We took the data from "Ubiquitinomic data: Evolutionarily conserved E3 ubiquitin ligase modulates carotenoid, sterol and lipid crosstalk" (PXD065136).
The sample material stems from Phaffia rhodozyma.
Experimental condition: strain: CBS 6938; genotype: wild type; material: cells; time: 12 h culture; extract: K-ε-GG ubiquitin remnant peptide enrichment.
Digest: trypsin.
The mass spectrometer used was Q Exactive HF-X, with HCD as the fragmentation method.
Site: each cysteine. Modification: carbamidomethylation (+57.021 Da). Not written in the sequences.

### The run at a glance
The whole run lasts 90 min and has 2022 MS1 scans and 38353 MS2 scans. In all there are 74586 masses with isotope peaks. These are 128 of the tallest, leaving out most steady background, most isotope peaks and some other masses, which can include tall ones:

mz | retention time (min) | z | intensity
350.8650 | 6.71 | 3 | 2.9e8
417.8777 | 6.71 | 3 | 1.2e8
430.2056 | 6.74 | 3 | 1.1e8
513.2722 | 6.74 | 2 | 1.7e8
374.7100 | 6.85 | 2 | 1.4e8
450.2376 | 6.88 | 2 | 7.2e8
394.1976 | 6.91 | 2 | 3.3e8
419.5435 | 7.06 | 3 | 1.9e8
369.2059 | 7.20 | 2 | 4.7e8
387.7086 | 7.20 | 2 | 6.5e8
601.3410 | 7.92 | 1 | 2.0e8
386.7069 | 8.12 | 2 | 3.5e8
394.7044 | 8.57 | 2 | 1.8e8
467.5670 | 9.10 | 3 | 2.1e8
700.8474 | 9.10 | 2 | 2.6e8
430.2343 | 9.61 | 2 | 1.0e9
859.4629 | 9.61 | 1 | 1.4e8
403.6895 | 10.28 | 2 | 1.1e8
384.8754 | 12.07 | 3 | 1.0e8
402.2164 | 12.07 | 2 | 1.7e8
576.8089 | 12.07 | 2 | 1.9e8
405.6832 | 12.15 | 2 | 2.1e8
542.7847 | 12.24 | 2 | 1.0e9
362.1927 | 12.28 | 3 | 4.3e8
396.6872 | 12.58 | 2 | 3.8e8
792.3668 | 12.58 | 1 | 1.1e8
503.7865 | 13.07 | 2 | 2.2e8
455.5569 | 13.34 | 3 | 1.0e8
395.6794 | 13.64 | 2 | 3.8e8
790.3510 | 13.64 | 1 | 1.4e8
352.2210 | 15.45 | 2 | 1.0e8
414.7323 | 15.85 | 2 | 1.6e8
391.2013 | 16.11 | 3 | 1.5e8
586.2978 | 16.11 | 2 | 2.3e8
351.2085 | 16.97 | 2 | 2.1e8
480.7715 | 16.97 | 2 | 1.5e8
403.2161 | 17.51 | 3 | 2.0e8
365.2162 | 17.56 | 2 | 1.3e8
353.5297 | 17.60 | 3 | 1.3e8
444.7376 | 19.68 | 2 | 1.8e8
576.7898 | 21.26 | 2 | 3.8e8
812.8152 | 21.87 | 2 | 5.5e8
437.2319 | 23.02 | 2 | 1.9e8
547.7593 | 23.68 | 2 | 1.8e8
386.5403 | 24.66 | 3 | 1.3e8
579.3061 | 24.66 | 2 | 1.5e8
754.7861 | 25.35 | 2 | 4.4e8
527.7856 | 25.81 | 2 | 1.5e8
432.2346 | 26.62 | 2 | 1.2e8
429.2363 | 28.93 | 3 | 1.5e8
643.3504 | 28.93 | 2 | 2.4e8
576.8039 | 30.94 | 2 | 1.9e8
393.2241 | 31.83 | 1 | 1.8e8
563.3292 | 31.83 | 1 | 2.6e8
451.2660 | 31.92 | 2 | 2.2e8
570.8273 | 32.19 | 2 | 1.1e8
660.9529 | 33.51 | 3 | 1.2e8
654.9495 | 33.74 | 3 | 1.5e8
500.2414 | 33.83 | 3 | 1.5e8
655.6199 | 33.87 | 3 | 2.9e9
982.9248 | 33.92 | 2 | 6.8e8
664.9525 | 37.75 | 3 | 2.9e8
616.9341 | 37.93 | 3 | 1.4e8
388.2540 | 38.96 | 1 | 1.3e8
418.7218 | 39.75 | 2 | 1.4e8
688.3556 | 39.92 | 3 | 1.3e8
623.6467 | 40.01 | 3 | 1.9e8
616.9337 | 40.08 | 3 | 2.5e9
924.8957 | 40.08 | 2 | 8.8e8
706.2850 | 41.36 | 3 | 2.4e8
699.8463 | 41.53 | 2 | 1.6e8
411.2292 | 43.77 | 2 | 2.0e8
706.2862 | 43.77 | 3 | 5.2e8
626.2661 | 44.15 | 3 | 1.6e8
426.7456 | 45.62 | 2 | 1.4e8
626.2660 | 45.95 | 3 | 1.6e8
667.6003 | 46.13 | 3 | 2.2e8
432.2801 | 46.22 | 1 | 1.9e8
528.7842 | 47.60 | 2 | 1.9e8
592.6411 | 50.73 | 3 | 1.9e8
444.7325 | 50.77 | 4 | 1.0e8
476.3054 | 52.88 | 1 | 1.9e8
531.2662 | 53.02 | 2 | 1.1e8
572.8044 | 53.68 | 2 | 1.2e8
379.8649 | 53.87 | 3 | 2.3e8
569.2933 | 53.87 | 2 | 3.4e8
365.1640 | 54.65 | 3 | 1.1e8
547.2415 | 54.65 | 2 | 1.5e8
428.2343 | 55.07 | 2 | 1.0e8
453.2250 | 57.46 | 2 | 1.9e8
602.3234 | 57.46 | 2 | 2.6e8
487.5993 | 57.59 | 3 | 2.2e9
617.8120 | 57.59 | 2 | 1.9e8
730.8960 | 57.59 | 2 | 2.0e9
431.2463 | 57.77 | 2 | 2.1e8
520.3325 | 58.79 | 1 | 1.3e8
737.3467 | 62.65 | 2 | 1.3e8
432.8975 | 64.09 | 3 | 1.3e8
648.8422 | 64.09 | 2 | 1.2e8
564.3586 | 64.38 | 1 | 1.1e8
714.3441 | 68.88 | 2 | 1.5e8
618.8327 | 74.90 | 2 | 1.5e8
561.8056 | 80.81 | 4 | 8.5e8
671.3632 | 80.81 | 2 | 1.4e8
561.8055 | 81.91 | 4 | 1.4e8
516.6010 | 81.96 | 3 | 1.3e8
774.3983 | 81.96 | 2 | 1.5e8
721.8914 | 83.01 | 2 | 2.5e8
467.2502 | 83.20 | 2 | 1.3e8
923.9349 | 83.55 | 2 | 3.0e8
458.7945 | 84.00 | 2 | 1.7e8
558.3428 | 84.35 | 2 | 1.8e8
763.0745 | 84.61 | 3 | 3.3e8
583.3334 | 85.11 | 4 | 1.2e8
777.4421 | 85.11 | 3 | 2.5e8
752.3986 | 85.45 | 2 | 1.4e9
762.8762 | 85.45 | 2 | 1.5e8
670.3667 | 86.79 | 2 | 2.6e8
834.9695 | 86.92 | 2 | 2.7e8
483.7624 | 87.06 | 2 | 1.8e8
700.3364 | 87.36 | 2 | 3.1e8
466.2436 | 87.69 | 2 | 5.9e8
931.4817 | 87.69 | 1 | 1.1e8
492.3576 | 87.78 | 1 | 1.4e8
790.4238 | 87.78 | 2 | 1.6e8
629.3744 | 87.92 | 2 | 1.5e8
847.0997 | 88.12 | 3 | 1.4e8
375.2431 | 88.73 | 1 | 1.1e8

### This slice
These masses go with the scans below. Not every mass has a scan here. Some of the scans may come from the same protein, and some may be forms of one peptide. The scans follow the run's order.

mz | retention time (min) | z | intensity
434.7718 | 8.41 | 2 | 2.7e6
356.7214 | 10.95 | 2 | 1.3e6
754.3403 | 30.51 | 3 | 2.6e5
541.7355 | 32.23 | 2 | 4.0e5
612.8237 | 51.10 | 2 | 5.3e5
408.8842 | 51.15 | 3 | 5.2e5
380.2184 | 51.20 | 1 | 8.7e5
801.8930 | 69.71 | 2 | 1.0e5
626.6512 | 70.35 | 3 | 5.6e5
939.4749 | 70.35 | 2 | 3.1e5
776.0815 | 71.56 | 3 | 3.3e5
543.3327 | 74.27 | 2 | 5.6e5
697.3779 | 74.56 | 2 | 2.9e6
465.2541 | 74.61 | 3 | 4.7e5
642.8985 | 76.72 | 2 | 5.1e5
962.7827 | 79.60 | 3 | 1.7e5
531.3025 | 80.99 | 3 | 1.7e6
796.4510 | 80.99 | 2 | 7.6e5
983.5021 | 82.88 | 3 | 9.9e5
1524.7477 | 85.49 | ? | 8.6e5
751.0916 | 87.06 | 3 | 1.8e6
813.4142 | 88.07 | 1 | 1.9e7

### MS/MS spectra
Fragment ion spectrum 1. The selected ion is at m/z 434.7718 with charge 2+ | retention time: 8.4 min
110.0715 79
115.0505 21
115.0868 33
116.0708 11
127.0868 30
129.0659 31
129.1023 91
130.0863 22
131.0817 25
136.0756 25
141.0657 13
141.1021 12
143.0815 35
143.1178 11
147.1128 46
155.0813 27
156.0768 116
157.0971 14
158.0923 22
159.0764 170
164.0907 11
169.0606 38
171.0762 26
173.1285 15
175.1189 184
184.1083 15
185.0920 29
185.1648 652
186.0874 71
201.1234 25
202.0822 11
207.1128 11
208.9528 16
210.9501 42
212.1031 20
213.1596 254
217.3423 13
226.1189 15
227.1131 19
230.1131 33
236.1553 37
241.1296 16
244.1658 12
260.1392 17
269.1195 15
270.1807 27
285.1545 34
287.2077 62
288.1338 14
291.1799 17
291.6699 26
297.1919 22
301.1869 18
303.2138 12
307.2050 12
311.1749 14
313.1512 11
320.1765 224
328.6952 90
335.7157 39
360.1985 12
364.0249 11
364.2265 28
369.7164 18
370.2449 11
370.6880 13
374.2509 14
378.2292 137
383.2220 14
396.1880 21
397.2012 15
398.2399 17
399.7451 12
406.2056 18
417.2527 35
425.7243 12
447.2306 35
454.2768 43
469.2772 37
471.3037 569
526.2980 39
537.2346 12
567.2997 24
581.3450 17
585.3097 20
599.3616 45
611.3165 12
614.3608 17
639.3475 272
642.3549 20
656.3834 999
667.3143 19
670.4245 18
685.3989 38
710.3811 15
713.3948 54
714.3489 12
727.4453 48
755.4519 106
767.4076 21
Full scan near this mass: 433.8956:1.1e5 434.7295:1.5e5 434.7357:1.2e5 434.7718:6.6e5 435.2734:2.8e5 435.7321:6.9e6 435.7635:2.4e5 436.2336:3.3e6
Identified fragments: int(VG-28) (129.1023); int(VG) (157.0971); y1-17 (158.0923); y1 (175.1189); a2 (185.1648); int(GQ) (186.0874); b2 (213.1596); int(QP) (226.1189); y4^2 (236.1553); b3 (270.1807); int(VGQ) (285.1545); y5-17^2 (291.6699); int(PAK) (297.1919); y2 (303.2138); y6^2 (328.6952); y7-17^2 (369.7164); a4 (370.2449); y3 (374.2509); y7^2 (378.2292); b4 (398.2399); y4-17 (454.2768); y4 (471.3037); y5 (599.3616); y6 (656.3834); y7 (755.4519)
Possible sequences:
1) LVGQPAKR - secure, 99%

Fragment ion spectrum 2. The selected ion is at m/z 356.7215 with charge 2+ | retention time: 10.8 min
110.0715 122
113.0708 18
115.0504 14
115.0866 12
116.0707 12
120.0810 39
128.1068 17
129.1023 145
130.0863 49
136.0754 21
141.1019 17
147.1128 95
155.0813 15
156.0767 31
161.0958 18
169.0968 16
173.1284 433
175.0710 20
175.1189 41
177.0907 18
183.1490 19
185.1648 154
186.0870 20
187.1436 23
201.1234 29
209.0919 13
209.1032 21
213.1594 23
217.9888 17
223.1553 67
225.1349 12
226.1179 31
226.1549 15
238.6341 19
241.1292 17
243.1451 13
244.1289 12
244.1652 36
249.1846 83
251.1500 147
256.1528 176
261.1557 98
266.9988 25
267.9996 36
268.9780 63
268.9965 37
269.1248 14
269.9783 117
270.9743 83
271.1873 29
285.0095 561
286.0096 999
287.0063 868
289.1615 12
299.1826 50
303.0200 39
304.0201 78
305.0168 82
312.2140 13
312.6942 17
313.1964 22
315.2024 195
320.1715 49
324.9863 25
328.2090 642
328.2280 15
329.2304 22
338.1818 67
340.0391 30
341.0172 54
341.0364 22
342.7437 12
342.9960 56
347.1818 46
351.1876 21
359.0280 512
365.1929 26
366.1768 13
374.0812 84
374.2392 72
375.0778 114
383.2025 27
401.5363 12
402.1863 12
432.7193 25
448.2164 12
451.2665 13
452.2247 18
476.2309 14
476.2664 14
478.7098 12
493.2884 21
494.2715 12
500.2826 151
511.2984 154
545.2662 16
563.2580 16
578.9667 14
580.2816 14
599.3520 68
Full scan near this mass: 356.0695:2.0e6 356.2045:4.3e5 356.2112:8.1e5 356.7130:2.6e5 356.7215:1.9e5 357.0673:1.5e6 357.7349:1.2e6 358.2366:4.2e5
Against scan 1, the neutral mass is about 156.10 Da lighter. The peaks in common include scan 1's b2. Moved by the same mass: scan 1's y2 to 147.1128 (y1 here), y4 to 315.2024 (y3 here), y6 to 500.2826 (y5 here), y7 to 599.3520 (y6 here).
Identified fragments: y1-18 (129.1023); y1-17 (130.0863); y1 (147.1128); a2 (185.1648); y2-17 (201.1234); b2 (213.1594); y3 (315.2024); y5 (500.2826); y6 (599.3520)
Possible sequences:
1) LVGQPAK - favoured, 80%

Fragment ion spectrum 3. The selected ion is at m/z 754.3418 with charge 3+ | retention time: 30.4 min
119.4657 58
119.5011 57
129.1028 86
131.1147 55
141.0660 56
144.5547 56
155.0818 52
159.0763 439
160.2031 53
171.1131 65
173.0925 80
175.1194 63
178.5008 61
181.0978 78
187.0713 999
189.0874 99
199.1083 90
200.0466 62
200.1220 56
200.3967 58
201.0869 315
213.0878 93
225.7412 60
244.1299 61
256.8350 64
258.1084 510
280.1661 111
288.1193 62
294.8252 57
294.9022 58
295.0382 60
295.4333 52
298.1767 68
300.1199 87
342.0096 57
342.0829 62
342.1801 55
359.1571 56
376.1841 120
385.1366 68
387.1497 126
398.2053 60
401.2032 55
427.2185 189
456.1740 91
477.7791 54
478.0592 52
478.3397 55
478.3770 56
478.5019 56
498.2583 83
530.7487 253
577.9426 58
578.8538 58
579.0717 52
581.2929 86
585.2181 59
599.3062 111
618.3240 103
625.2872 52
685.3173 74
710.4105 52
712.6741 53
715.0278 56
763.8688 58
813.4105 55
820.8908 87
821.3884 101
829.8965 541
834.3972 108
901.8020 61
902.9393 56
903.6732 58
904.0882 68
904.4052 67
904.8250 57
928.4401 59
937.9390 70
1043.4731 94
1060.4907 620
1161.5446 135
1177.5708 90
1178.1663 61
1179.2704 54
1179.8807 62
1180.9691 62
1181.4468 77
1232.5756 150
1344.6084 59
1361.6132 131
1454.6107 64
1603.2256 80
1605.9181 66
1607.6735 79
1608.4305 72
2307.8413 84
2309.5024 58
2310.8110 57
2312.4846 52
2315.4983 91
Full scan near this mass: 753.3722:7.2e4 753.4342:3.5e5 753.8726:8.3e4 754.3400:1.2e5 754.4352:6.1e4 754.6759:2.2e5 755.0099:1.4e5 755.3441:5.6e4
Identified fragments: int(AT-18) (155.0818); a2 (159.0763); int(PT-28) (171.1131); int(AT) (173.0925); int(PT-18) (181.0978); b2 (187.0713); int(PT) (199.1083); int(AE) (201.0869); int(KD) (244.1299); b3 (258.1084); int(PTV-18) (280.1661); int(AES) (288.1193); int(PTV) (298.1767); y3-17 (359.1571); y3 (376.1841); b4 (387.1497); int(TVEA) (401.2032); int(EPTV) (427.2185); b5-18 (456.1740); int(PTVEA) (498.2583); y8^2 (530.7487); b6-18 (585.2181); int(PTVEAT) (599.3062); y4 (618.3240); int(PESEK(gg)) (685.3173); int(PESEK(gg)K) (813.4105); y14-18^2 (820.8908); y14-17^2 (821.3884); y14^2 (829.8965); y6 (834.3972); y16^2 (937.9390); y8-17 (1043.4731); y8 (1060.4907); y9 (1161.5446); y10 (1232.5756); y11-17 (1344.6084); y11 (1361.6132)
Possible sequences:
1) DAAESEPTVEATPESEK(gg)KDN - secure, 98%

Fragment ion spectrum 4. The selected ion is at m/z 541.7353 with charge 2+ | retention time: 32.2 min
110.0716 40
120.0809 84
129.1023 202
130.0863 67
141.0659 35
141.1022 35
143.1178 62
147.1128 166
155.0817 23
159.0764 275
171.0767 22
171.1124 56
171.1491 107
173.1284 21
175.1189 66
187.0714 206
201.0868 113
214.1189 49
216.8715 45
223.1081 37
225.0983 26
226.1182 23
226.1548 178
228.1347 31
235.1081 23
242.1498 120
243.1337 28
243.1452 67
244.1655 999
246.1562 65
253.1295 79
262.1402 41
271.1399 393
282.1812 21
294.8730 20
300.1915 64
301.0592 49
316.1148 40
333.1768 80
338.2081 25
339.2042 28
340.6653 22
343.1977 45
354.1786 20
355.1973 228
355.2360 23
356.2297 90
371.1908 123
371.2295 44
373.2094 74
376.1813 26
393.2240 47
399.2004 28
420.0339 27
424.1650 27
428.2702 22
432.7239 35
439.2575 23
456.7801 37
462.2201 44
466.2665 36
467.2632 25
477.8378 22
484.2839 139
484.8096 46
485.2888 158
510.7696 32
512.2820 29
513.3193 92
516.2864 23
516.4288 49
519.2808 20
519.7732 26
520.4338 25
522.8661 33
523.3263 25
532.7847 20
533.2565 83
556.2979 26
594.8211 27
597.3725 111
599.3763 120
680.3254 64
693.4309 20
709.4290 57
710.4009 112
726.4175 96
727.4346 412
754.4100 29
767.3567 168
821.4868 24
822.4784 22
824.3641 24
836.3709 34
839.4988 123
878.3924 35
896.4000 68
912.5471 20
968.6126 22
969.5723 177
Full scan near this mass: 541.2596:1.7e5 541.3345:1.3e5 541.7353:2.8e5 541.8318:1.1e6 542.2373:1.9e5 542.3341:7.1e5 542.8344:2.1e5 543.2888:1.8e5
Identified fragments: F immonium (120.0809); y1-18 (129.1023); y1-17 (130.0863); y1 (147.1128); a2 (159.0764); b2 (187.0714); y2 (262.1402); b3 (316.1148); y3 (333.1768); y6^2 (340.6653); y4 (462.2201); y5 (533.2565); y6 (680.3254); y7 (767.3567); y8-18 (878.3924); y8 (896.4000)
Possible sequences:
1) DAESFAEADK - secure, 99%

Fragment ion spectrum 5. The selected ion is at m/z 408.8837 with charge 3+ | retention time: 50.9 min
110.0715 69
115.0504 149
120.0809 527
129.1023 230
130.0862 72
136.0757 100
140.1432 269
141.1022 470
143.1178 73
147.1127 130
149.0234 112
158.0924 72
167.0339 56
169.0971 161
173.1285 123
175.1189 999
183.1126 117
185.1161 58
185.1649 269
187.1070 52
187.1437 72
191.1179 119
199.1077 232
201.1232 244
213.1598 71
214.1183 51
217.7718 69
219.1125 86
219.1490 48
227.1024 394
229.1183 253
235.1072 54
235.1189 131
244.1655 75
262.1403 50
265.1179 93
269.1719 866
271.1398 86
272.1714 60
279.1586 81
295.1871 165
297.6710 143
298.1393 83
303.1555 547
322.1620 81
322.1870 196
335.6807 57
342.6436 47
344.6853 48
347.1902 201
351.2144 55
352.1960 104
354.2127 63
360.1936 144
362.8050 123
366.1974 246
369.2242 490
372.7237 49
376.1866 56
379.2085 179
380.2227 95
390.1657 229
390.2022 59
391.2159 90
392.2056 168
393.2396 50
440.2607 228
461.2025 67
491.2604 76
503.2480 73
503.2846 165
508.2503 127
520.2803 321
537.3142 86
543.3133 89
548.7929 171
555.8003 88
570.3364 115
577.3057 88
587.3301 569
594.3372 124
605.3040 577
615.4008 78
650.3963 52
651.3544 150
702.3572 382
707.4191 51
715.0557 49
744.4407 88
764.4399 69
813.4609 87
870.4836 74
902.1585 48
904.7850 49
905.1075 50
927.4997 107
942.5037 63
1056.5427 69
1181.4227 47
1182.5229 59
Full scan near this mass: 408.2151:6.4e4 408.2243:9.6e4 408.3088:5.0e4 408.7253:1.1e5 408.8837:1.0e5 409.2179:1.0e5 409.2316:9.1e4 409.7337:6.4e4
Identified fragments: F immonium (120.0809); Y immonium (136.0757); a2 (141.1022); y1-17 (158.0924); b2 (169.0971); y1 (175.1189); b3 (298.1393); y2 (322.1870); int(PEY) (390.1657); b4 (461.2025); int(PEYL) (503.2480); y8^2 (577.3057); y4 (651.3544); y5 (764.4399); y6 (927.4997); y7 (1056.5427)
Possible sequences:
1) APEYLK(gg)SFR - secure, 99%

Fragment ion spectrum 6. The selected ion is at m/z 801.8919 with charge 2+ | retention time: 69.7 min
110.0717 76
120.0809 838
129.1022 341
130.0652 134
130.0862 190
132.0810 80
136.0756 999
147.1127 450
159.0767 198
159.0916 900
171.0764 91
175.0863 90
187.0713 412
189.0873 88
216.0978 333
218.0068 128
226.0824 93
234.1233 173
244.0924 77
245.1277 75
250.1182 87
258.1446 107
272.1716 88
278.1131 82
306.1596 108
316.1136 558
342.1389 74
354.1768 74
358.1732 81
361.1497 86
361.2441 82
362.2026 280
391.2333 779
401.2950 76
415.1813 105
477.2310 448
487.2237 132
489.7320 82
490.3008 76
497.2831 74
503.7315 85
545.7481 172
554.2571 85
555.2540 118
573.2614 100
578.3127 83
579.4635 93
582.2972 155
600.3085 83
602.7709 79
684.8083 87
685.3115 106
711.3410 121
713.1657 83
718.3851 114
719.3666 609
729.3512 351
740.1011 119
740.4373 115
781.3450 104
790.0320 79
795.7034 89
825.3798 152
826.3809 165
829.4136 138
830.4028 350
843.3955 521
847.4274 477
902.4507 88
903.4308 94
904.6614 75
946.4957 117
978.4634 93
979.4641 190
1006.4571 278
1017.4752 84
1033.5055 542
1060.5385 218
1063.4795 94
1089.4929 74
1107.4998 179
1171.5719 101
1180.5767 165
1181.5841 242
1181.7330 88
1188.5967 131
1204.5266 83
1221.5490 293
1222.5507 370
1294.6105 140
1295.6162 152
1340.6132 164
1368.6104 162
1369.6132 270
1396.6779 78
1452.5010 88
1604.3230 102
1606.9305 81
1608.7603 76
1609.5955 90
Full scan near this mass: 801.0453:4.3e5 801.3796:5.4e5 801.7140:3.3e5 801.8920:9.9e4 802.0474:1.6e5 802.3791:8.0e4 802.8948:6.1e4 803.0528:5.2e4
Identified fragments: F immonium (120.0809); y1-18 (129.1022); y1-17 (130.0862); y1 (147.1127); a2 (159.0767); b2 (187.0713); b3 (316.1136); y3 (391.2333); b4 (415.1813); y4 (490.3008); y6 (718.3851); y8 (946.4957); y9 (1060.5385); y10-17 (1171.5719); y10 (1188.5967)
Possible sequences:
1) DAEVQNDINNVPFK - secure, 99%

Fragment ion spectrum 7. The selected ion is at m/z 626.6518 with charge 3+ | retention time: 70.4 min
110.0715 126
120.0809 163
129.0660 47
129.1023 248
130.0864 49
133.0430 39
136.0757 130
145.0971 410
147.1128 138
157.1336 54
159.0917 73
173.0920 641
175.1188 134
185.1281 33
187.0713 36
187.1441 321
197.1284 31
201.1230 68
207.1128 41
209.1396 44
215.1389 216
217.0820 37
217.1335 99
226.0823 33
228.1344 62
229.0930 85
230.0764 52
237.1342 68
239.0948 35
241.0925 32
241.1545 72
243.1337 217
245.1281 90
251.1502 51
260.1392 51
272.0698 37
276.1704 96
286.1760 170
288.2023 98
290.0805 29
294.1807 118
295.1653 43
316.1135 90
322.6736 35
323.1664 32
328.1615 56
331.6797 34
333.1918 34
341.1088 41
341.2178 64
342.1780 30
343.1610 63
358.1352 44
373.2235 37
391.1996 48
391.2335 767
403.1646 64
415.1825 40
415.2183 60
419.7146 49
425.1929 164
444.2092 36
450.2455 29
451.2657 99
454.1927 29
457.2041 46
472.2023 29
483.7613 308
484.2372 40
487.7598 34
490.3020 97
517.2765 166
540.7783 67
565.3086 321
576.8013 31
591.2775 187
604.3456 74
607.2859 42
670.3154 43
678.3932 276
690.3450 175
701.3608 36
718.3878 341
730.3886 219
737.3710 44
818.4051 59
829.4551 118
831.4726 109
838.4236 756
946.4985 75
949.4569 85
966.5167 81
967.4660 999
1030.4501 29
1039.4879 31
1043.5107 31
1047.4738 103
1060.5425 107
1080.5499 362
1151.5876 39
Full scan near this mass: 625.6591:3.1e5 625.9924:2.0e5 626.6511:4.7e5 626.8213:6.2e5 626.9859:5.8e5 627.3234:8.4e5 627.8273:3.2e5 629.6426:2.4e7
Compared with scan 6, the neutral mass is about 275.16 Da heavier. Recurring here: that scan's y1, y3, y4, y6, y8 and y9. Moved by the same mass: scan 6's b3 to 591.2775 (b5 here), b4 to 690.3450 (b6 here).
Identified fragments: F immonium (120.0809); y1-18 (129.1023); y1-17 (130.0864); y1 (147.1128); b2 (276.1704); y2 (294.1807); int(DAE) (316.1135); int(NNV) (328.1615); int(VQN) (342.1780); int(NDI) (343.1610); int(QND) (358.1352); y3-18 (373.2235); b3 (391.1996); y3 (391.2335); int(DAEV) (415.1825); int(KDAE) (444.2092); int(VQND) (457.2041); y4 (490.3020); b5 (591.2775); y5 (604.3456); b6 (690.3450); y6-17 (701.3608); y6 (718.3878); b7 (818.4051); y7 (831.4726); y8 (946.4985); b9-17 (1030.4501); y9-17 (1043.5107); b9 (1047.4738); y9 (1060.5425)
Possible sequences:
1) FKDAEVQNDINNVPFK - secure, 99%
Probable co-eluting peptide: TAIECINYLR (2+, m/z 626.82): b2 (173.0920); y1 (175.1188); b3 (286.1760); y2 (288.2023); b4 (415.2183); y3 (451.2657); y4 (565.3086); y5 (678.3932); y6 (838.4236); y7 (967.4660); y8 (1080.5499); y9 (1151.5876)

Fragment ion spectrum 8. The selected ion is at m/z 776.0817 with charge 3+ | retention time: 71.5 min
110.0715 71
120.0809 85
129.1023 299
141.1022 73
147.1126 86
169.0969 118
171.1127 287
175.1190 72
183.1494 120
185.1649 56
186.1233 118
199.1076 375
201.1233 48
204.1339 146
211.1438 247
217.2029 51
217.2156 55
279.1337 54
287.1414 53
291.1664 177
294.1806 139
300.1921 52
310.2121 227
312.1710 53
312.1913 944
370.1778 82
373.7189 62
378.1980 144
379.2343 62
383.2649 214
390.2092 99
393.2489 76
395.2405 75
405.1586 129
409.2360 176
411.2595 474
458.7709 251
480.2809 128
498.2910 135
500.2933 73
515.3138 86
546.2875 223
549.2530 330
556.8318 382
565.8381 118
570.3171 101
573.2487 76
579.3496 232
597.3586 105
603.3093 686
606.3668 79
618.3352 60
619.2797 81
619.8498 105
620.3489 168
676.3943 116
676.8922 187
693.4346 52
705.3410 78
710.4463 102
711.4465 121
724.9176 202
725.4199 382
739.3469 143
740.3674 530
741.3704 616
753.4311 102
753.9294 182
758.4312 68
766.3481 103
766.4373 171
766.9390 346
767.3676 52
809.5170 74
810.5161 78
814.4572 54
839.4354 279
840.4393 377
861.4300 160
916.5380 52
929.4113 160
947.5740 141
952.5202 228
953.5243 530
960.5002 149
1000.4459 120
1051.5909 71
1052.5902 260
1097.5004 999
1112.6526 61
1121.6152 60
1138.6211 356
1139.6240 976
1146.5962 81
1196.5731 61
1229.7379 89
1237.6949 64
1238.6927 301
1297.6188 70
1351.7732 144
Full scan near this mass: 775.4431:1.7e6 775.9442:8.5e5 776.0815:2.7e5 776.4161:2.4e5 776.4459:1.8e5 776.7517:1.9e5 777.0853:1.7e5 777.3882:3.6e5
Identified fragments: H immonium (110.0715); F immonium (120.0809); b3-18^2 (141.1022); b2 (171.1127); y1 (175.1190); b7^2 (373.7189); b4-17 (379.2343); y3 (390.2092); b8^2 (409.2360); int(ITVP) (411.2595); b9^2 (458.7709); b10^2 (515.3138); y9^2 (549.2530); b11-18^2 (556.8318); b11^2 (565.8381); b12-18^2 (606.3668); int(PVNHAV) (618.3352); y5 (619.2797); y6 (766.3481); b9 (916.5380); y7 (929.4113); b18-17^2 (960.5002); y8 (1000.4459); y9 (1097.5004); b11-18 (1112.6526); y10 (1196.5731); b12 (1229.7379); y11 (1297.6188)
Possible sequences:
1) LGKPVNHAVITVPAYFNDSQR - secure, 99%

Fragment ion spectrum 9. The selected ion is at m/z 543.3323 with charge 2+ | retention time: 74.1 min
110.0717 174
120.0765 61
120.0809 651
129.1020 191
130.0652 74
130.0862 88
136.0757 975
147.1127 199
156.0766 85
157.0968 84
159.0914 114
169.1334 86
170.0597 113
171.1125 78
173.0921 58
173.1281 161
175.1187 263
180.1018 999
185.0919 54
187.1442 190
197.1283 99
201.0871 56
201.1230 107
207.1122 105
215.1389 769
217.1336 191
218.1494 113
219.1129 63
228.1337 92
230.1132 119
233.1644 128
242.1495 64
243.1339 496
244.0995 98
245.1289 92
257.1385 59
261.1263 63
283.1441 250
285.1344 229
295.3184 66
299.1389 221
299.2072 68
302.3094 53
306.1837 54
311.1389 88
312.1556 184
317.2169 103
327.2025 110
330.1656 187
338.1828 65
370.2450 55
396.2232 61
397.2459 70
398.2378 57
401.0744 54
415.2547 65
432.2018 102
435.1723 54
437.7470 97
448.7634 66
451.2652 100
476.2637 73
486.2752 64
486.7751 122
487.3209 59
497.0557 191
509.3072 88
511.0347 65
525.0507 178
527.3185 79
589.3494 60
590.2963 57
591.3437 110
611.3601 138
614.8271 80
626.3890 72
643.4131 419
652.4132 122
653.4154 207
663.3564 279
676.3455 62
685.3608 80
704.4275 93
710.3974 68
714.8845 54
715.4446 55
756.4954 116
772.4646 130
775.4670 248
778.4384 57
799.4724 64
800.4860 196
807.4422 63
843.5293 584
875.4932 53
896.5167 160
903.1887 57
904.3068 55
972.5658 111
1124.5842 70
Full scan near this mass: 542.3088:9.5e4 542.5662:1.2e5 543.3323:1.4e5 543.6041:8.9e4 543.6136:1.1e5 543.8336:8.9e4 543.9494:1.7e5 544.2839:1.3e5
Identified fragments: y1-18 (129.1020); y1-17 (130.0862); y1 (147.1127); y2-17 (201.1230); a2 (215.1389); y2 (218.1494); int(GGL) (228.1337); b2 (243.1339); y3-18 (299.2072); b3-18 (312.1556); y3 (317.2169); int(LVGG) (327.2025); b3 (330.1656); y5 (487.3209); y6-17 (527.3185); y7-17 (626.3890); y7 (643.4131); y8 (756.4954); y9 (843.5293); y10 (972.5658)
Possible sequences:
1) LESLVGGLVAK - secure, 99%

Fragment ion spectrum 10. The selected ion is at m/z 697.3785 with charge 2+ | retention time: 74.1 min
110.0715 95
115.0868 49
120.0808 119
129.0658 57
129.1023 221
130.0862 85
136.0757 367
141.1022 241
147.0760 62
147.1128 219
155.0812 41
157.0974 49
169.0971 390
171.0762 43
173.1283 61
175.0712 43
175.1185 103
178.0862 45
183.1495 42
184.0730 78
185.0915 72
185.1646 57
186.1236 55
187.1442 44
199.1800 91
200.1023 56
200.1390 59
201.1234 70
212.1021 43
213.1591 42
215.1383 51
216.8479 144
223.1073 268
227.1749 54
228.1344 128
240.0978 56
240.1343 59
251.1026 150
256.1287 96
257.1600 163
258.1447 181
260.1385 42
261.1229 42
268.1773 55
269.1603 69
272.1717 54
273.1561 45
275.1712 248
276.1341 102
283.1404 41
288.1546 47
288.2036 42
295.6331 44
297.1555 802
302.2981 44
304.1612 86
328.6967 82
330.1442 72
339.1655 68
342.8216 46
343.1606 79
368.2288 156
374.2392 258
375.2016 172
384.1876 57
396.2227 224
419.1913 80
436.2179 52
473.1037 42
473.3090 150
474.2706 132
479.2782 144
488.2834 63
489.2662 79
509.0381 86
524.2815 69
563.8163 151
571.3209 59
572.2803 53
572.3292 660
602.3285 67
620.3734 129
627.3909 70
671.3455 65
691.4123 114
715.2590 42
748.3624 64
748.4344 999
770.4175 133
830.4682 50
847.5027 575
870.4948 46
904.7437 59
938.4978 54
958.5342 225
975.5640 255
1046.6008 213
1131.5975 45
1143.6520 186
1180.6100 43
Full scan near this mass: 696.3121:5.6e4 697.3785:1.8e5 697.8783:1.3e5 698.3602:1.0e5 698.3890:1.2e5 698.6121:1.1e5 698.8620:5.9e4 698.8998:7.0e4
Identified fragments: F immonium (120.0808); int(GA) (129.0658); y1-18 (129.1023); y1-17 (130.0862); Y immonium (136.0757); int(PA-28) (141.1022); y1 (147.1128); int(VG) (157.0974); int(PA) (169.0971); int(SP) (185.0915); int(AQ) (200.1023); int(QV-28) (200.1390); a2 (223.1073); int(QV) (228.1344); b2 (251.1026); int(SPA) (256.1287); y2-18 (257.1600); y2-17 (258.1447); y2 (275.1712); int(GAF) (276.1341); int(PAQ) (297.1555); b3-18 (330.1442); y3 (374.2392); int(VGAF) (375.2016); int(SPAQ) (384.1876); int(PAQV) (396.2227); b4 (419.1913); y4 (473.3090); int(FVVQ) (474.2706); y9^2 (488.2834); int(PAQVGA) (524.2815); y11-17^2 (563.8163); y11^2 (572.3292); y5 (620.3734); y6 (691.4123); y7 (748.4344); y8-17 (830.4682); y8 (847.5027); y9-17 (958.5342); y9 (975.5640); y10 (1046.6008); y11 (1143.6520)
Possible sequences:
1) YSPAQVGAFVVQK - secure, 99%

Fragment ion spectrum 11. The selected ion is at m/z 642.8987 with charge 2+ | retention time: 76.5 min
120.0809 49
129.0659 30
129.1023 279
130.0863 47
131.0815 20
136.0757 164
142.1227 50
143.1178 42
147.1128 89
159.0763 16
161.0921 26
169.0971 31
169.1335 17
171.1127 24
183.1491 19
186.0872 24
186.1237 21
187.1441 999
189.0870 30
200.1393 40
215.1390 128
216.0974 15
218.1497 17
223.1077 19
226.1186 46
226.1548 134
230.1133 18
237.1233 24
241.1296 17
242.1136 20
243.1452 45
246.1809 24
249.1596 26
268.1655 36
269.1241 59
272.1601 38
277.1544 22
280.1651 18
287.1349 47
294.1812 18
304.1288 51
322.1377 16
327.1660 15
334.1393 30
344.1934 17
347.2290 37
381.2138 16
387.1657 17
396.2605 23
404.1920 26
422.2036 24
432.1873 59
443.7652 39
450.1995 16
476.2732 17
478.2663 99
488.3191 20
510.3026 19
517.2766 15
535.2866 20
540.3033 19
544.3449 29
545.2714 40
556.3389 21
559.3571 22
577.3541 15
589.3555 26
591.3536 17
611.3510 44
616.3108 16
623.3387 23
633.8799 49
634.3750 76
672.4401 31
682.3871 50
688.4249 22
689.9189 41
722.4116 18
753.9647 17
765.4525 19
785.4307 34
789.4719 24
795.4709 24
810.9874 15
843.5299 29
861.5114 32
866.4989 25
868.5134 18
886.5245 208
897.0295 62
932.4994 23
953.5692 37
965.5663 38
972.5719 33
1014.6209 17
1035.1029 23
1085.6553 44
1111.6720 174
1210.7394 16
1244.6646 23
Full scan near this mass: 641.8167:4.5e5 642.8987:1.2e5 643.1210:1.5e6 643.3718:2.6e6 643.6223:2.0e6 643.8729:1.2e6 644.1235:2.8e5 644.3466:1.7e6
Relative to scan 9, the neutral mass is about 199.13 Da heavier. Shared peaks include that scan's y1, y2, y9 and y10.
Identified fragments: y1-18 (129.1023); y1-17 (130.0863); y1 (147.1128); b2 (200.1393); y2 (218.1497); y6 (544.3449); y9 (843.5299); y10 (972.5719); y11 (1085.6553)
Possible sequences:
1) AKLESLVGGLVAK - favoured, 70%

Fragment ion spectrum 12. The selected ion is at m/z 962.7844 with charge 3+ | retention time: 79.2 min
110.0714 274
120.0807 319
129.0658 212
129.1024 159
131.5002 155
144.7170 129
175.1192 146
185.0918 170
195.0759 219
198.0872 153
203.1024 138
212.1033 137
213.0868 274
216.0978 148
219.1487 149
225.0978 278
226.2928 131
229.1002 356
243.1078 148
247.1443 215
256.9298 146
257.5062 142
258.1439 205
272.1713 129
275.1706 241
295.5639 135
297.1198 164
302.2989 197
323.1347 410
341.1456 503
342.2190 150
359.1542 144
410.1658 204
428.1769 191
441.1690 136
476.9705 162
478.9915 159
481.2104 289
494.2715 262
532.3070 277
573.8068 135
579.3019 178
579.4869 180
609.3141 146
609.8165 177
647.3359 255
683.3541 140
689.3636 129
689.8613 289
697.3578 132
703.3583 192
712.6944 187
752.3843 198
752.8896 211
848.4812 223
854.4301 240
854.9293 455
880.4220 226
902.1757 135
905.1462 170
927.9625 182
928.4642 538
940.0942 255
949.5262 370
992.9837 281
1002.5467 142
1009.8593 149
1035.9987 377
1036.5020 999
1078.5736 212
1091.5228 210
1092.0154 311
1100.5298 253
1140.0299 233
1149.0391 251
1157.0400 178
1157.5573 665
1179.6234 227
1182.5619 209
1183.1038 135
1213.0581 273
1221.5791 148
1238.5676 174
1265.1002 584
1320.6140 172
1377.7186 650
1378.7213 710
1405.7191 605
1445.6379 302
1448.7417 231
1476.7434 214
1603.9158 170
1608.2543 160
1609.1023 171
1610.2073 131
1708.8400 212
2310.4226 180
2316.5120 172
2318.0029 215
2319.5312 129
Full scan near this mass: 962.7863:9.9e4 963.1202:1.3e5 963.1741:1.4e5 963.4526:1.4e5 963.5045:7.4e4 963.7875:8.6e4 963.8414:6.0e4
Identified fragments: F immonium (120.0807); y1-18 (129.1024); a2 (203.1024); b2-18 (213.0868); y2-17 (258.1439); y2 (275.1706); b3-18 (341.1456); b3 (359.1542); b4-18 (428.1769); y4 (532.3070); y9^2 (609.8165); y5 (647.3359); y12^2 (752.3843); y12^2 iso1 (752.8896); y14^2 (854.4301); y14^2 iso1 (854.9293); y15^2 (927.9625); y7 (1002.5467); y17^2 (1035.9987); y18-17^2 (1091.5228); y18-17^2 iso1 (1092.0154); y19^2 (1157.0400)
Possible sequences:
1) ETQSQNQSEFGFGDLSEK(gg)LDKEQK - probable, 90%

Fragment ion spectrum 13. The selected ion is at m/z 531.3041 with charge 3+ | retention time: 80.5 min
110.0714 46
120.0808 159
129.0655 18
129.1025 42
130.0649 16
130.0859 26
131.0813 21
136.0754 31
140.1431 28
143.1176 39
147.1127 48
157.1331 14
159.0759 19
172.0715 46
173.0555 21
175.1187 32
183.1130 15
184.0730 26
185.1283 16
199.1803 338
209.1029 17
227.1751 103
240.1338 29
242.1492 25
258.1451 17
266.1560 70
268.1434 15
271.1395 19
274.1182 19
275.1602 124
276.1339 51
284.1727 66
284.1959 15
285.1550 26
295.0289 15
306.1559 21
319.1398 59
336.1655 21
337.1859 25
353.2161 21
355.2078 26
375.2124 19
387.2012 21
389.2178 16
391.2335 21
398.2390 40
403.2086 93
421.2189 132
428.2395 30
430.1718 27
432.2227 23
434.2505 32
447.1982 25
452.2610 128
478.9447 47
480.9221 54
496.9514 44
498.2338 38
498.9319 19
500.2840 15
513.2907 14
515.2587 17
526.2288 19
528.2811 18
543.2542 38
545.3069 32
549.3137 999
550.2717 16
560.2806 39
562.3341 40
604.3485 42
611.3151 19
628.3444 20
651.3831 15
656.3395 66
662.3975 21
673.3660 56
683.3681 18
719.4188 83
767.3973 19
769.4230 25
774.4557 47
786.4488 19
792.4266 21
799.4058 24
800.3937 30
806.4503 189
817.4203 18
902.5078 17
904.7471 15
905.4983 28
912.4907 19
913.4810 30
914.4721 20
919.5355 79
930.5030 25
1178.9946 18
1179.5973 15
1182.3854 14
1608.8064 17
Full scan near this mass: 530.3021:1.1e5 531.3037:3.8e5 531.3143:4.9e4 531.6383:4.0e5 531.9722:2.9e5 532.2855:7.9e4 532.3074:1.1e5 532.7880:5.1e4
Identified fragments: H immonium (110.0714); F immonium (120.0808); y1-18 (129.1025); y1-17 (130.0859); y1 (147.1127); int(GN) (172.0715); a2 (199.1803); int(AH) (209.1029); b2 (227.1751); int(LSG-18) (240.1338); int(QL) (242.1492); int(LSG) (258.1451); y5^2 (275.1602); int(FQ) (276.1339); y2 (284.1727); b3 (284.1959); int(LGN) (285.1550); int(PAH) (306.1559); int(GNF) (319.1398); y3 (355.2078); int(FQL) (389.2178); b4 (398.2390); int(PPAH) (403.2086); int(LGNF) (432.2227); y4-18 (434.2505); int(GNFQ) (447.1982); y4 (452.2610); b5-17 (528.2811); b5 (545.3069); y5 (549.3137); b6-17 (656.3395); y6 (662.3975); b6 (673.3660); y13^2 (683.3681); y7 (719.4188); b7-17 (769.4230); b7 (786.4488); y8 (806.4503); y9-17 (902.5078); b9-18 (912.4907); b9-17 (913.4810); y9 (919.5355); b9 (930.5030)
Possible sequences:
1) LLGNFQLSGIPPAHK - secure, 99%

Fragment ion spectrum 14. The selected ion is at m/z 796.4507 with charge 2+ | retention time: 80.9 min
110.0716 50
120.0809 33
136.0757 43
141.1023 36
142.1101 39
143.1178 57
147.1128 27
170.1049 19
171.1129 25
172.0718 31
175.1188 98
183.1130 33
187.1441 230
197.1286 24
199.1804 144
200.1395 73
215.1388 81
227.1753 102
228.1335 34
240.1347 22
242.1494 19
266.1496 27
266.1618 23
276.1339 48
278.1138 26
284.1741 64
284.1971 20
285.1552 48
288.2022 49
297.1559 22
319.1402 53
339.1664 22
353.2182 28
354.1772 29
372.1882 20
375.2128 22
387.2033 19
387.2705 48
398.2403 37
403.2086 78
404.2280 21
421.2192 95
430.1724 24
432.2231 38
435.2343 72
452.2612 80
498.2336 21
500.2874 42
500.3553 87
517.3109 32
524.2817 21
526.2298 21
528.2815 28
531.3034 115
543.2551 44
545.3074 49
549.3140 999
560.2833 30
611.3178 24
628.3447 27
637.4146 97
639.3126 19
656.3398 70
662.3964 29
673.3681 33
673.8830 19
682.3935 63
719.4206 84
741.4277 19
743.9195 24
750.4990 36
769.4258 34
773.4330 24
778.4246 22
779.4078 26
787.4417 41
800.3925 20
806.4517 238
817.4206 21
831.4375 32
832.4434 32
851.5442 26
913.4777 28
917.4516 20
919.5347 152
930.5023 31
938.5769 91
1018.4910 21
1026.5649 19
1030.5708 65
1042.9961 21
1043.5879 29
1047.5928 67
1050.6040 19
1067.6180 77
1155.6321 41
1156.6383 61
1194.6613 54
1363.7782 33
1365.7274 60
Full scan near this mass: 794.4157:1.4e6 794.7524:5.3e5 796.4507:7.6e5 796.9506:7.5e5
Same neutral mass as scan 13, at another charge and at about the same time. The peaks in common include scan 13's y1, y2, y4, y5, y6, y7, y8 and y9.
Identified fragments: H immonium (110.0716); F immonium (120.0809); int(LG-28) (143.1178); y1 (147.1128); int(LG) (171.1129); int(GN) (172.0718); a2 (199.1804); b2 (227.1753); int(QL) (242.1494); int(PPA) (266.1496); y2-18 (266.1618); int(FQ) (276.1339); y2 (284.1741); b3 (284.1971); int(LGN) (285.1552); int(GNF) (319.1402); b4 (398.2403); int(PPAH) (403.2086); int(LGNF) (432.2231); y4-17 (435.2343); y4 (452.2612); a5 (517.3109); b5-17 (528.2815); b5 (545.3074); y5 (549.3140); b6-17 (656.3398); y6 (662.3964); b6 (673.3681); y7 (719.4206); b7-17 (769.4258); precursor-18^2 (787.4417); y8 (806.4517); b9-17 (913.4777); y9 (919.5347); b9 (930.5023); b10-17 (1026.5649); y10-17 (1030.5708); b10 (1043.5879); y10 (1047.5928); y11 (1194.6613); y13 (1365.7274)
Possible sequences:
1) LLGNFQLSGIPPAHK - secure, 99%

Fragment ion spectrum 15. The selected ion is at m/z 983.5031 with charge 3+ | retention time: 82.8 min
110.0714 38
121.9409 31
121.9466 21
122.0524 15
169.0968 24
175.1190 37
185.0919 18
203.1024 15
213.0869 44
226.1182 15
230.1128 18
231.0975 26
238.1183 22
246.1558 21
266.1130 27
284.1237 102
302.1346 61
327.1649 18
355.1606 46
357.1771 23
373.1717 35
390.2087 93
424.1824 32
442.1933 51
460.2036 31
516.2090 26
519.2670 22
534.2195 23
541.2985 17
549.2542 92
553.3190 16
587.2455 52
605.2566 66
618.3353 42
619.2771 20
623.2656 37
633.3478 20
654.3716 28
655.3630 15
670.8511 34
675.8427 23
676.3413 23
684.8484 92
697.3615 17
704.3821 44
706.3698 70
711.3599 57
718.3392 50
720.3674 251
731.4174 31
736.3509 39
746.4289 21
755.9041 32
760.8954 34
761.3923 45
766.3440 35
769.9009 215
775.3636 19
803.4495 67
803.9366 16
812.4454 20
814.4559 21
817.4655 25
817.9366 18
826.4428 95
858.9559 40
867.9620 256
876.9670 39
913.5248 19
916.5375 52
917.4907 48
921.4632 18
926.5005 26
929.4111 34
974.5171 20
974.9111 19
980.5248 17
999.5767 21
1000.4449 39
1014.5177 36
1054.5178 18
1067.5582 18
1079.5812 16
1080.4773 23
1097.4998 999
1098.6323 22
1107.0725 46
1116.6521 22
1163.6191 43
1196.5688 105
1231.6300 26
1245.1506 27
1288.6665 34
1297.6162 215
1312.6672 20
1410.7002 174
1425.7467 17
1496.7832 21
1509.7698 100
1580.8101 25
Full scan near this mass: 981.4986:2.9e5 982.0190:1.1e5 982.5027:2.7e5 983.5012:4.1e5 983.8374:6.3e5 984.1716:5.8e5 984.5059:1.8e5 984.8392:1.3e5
Relative to scan 8, the neutral mass is about 622.26 Da heavier. Shared peaks include scan 8's y5, y6, y7, y8, y9, y9^2, y10 and y11. Moved by the same mass, divided by the ion's charge: scan 8's b7^2 to 684.8484 (b13^2 here), b8^2 to 720.3674 (b14^2 here), b9^2 to 769.9009 (b15^2 here), b10^2 to 826.4428 (b16^2 here), b11^2 to 876.9670 (b17^2 here).
Identified fragments: H immonium (110.0714); int(PA) (169.0968); y1 (175.1190); a2 (203.1024); b2-18 (213.0869); int(AAS) (230.1128); b2 (231.0975); b3-18 (284.1237); b3 (302.1346); b4-18 (355.1606); b4 (373.1717); y3 (390.2087); b5-18 (442.1933); b5 (460.2036); int(PVNHA) (519.2670); y9^2 (549.2542); b6-18 (605.2566); int(PVNHAV) (618.3353); y5 (619.2771); b6 (623.2656); b13-18^2 (675.8427); b13-17^2 (676.3413); b13^2 (684.8484); b14-18^2 (711.3599); b7-18 (718.3392); b14^2 (720.3674); b7 (736.3509); b15-18^2 (760.8954); b15-17^2 (761.3923); y6 (766.3440); b15^2 (769.9009); b8-18 (775.3636); b16-17^2 (817.9366); b16^2 (826.4428); b17-18^2 (867.9620); b17^2 (876.9670); b18-18^2 (917.4907); b9 (921.4632); b18^2 (926.5005); y7 (929.4111); y8 (1000.4449); y18^2 (1014.5177); y9-17 (1080.4773); y9 (1097.4998); y20^2 (1107.0725); y21^2 (1163.6191); y10 (1196.5688); b12 (1231.6300); y22^2 (1245.1506); y23^2 (1288.6665); y11 (1297.6162); y12 (1410.7002); y13 (1509.7698); y14 (1580.8101)
Possible sequences:
1) ETAASYLGKPVNHAVITVPAYFNDSQR - secure, 99%

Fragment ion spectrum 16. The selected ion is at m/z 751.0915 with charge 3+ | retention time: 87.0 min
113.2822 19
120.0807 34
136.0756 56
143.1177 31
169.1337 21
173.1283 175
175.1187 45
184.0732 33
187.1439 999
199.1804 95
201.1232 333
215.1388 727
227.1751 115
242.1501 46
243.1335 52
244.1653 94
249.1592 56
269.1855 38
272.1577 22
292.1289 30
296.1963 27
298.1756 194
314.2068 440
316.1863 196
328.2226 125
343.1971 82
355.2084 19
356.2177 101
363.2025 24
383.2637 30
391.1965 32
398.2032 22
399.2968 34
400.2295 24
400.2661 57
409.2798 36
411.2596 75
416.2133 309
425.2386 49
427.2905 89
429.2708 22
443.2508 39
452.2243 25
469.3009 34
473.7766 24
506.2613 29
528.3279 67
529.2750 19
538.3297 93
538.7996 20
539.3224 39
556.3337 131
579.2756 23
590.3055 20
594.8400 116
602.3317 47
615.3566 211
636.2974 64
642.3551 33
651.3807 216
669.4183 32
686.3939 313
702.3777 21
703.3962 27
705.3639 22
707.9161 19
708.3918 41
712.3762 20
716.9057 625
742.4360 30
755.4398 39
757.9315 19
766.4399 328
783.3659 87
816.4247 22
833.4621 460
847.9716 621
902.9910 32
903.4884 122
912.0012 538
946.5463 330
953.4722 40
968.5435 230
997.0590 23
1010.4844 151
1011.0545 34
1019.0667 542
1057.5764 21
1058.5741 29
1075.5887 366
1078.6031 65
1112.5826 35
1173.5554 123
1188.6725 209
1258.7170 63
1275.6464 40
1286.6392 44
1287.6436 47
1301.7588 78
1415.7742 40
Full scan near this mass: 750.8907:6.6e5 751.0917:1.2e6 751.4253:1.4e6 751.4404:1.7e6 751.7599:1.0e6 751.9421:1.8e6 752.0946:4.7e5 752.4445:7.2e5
Identified fragments: F immonium (120.0807); Y immonium (136.0756); y1 (175.1187); a2 (187.1439); b2 (215.1388); int(LQ) (242.1501); int(QY) (292.1289); b3-18 (298.1756); b3 (316.1863); int(ITL) (328.2226); int(TLQ) (343.1971); int(PTR) (355.2084); int(QYV) (391.1965); b4-18 (411.2596); b4 (429.2708); y4 (452.2243); int(TLQY) (506.2613); b5-18 (539.3224); b6-18 (702.3777); y13-17^2 (708.3918); y6 (712.3762); y13^2 (716.9057); y14-17^2 (757.9315); y14^2 (766.4399); y15^2 (847.9716); y16-18^2 (902.9910); y16-17^2 (903.4884); y16^2 (912.0012); y17^2 (968.5435); y18^2 (1019.0667); y10 (1078.6031); y13-17 (1415.7742)
Possible sequences:
1) TITLQYVPTRPGLVFLGGYR - secure, 99%
Probable co-eluting peptide: SILLELFASQRPK (2+, m/z 751.44): b2 (201.1232); y2 (244.1653); b3 (314.2068); y3 (400.2661); b4 (427.2905); y4 (528.3279); b5 (556.3337); y5 (615.3566); b6 (669.4183); y6 (686.3939); y7 (833.4621); y8 (946.5463); y9 (1075.5887); y10 (1188.6725); b11 (1258.7170); y11 (1301.7588)

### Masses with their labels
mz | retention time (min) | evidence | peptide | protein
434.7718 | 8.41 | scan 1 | LVGQPAKR | Iron-sulfur cluster biogenesis chaperone, mitochondrial (A0A0F7SJ87)
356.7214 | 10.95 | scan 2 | LVGQPAK (uncertain) | Iron-sulfur cluster biogenesis chaperone, mitochondrial (A0A0F7SJ87), if the peptide is right
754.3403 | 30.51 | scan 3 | DAAESEPTVEATPESEK(gg)KDN | Iron-sulfur cluster biogenesis chaperone, mitochondrial (A0A0F7SJ87)
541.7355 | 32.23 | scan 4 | DAESFAEADK | Iron-sulfur cluster biogenesis chaperone, mitochondrial (A0A0F7SJ87)
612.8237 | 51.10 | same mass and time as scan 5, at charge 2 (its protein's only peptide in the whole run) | APEYLK(gg)SFR | PRA1 family protein (A0A0F7SFF6) (rests on one peptide)
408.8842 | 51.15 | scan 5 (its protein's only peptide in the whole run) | APEYLK(gg)SFR | PRA1 family protein (A0A0F7SFF6) (rests on one peptide)
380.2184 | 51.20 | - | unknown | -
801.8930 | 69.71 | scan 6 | DAEVQNDINNVPFK | Iron-sulfur cluster biogenesis chaperone, mitochondrial (A0A0F7SJ87)
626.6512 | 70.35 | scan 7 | FKDAEVQNDINNVPFK | Iron-sulfur cluster biogenesis chaperone, mitochondrial (A0A0F7SJ87)
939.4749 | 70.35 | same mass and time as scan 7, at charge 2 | FKDAEVQNDINNVPFK | Iron-sulfur cluster biogenesis chaperone, mitochondrial (A0A0F7SJ87)
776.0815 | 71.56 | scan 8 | LGKPVNHAVITVPAYFNDSQR | Iron-sulfur cluster biogenesis chaperone, mitochondrial (A0A0F7SJ87)
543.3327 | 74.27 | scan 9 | LESLVGGLVAK | Iron-sulfur cluster biogenesis chaperone, mitochondrial (A0A0F7SJ87)
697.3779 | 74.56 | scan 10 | YSPAQVGAFVVQK | Iron-sulfur cluster biogenesis chaperone, mitochondrial (A0A0F7SJ87)
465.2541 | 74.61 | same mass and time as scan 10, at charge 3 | YSPAQVGAFVVQK | Iron-sulfur cluster biogenesis chaperone, mitochondrial (A0A0F7SJ87)
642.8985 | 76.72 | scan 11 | AKLESLVGGLVAK (uncertain) | Iron-sulfur cluster biogenesis chaperone, mitochondrial (A0A0F7SJ87), if the peptide is right
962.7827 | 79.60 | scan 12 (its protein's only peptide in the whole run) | ETQSQNQSEFGFGDLSEK(gg)LDKEQK | Uncharacterized conserved protein (A0A0F7SHI7) (rests on one peptide)
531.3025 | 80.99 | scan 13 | LLGNFQLSGIPPAHK | Iron-sulfur cluster biogenesis chaperone, mitochondrial (A0A0F7SJ87)
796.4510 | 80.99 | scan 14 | LLGNFQLSGIPPAHK | Iron-sulfur cluster biogenesis chaperone, mitochondrial (A0A0F7SJ87)
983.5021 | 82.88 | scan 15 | ETAASYLGKPVNHAVITVPAYFNDSQR | Iron-sulfur cluster biogenesis chaperone, mitochondrial (A0A0F7SJ87)
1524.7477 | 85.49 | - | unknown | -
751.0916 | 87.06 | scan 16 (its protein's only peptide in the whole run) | TITLQYVPTRPGLVFLGGYR | Uncharacterized conserved protein (A0A0F7SLE7) (rests on one peptide)
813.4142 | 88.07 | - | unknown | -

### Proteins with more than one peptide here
- Scans 1, 3, 4, 6, 7, 8, 9, 10, 13, 14 and 15: 10 peptides of Iron-sulfur cluster biogenesis chaperone, mitochondrial (A0A0F7SJ87, Phaffia rhodozyma). These scans cover residues 55-62, 83-98, 116-128, 131-157, 306-316, 454-468, 519-528 and 616-635 of its 635 residues. Scans 2 and 11 may belong here too.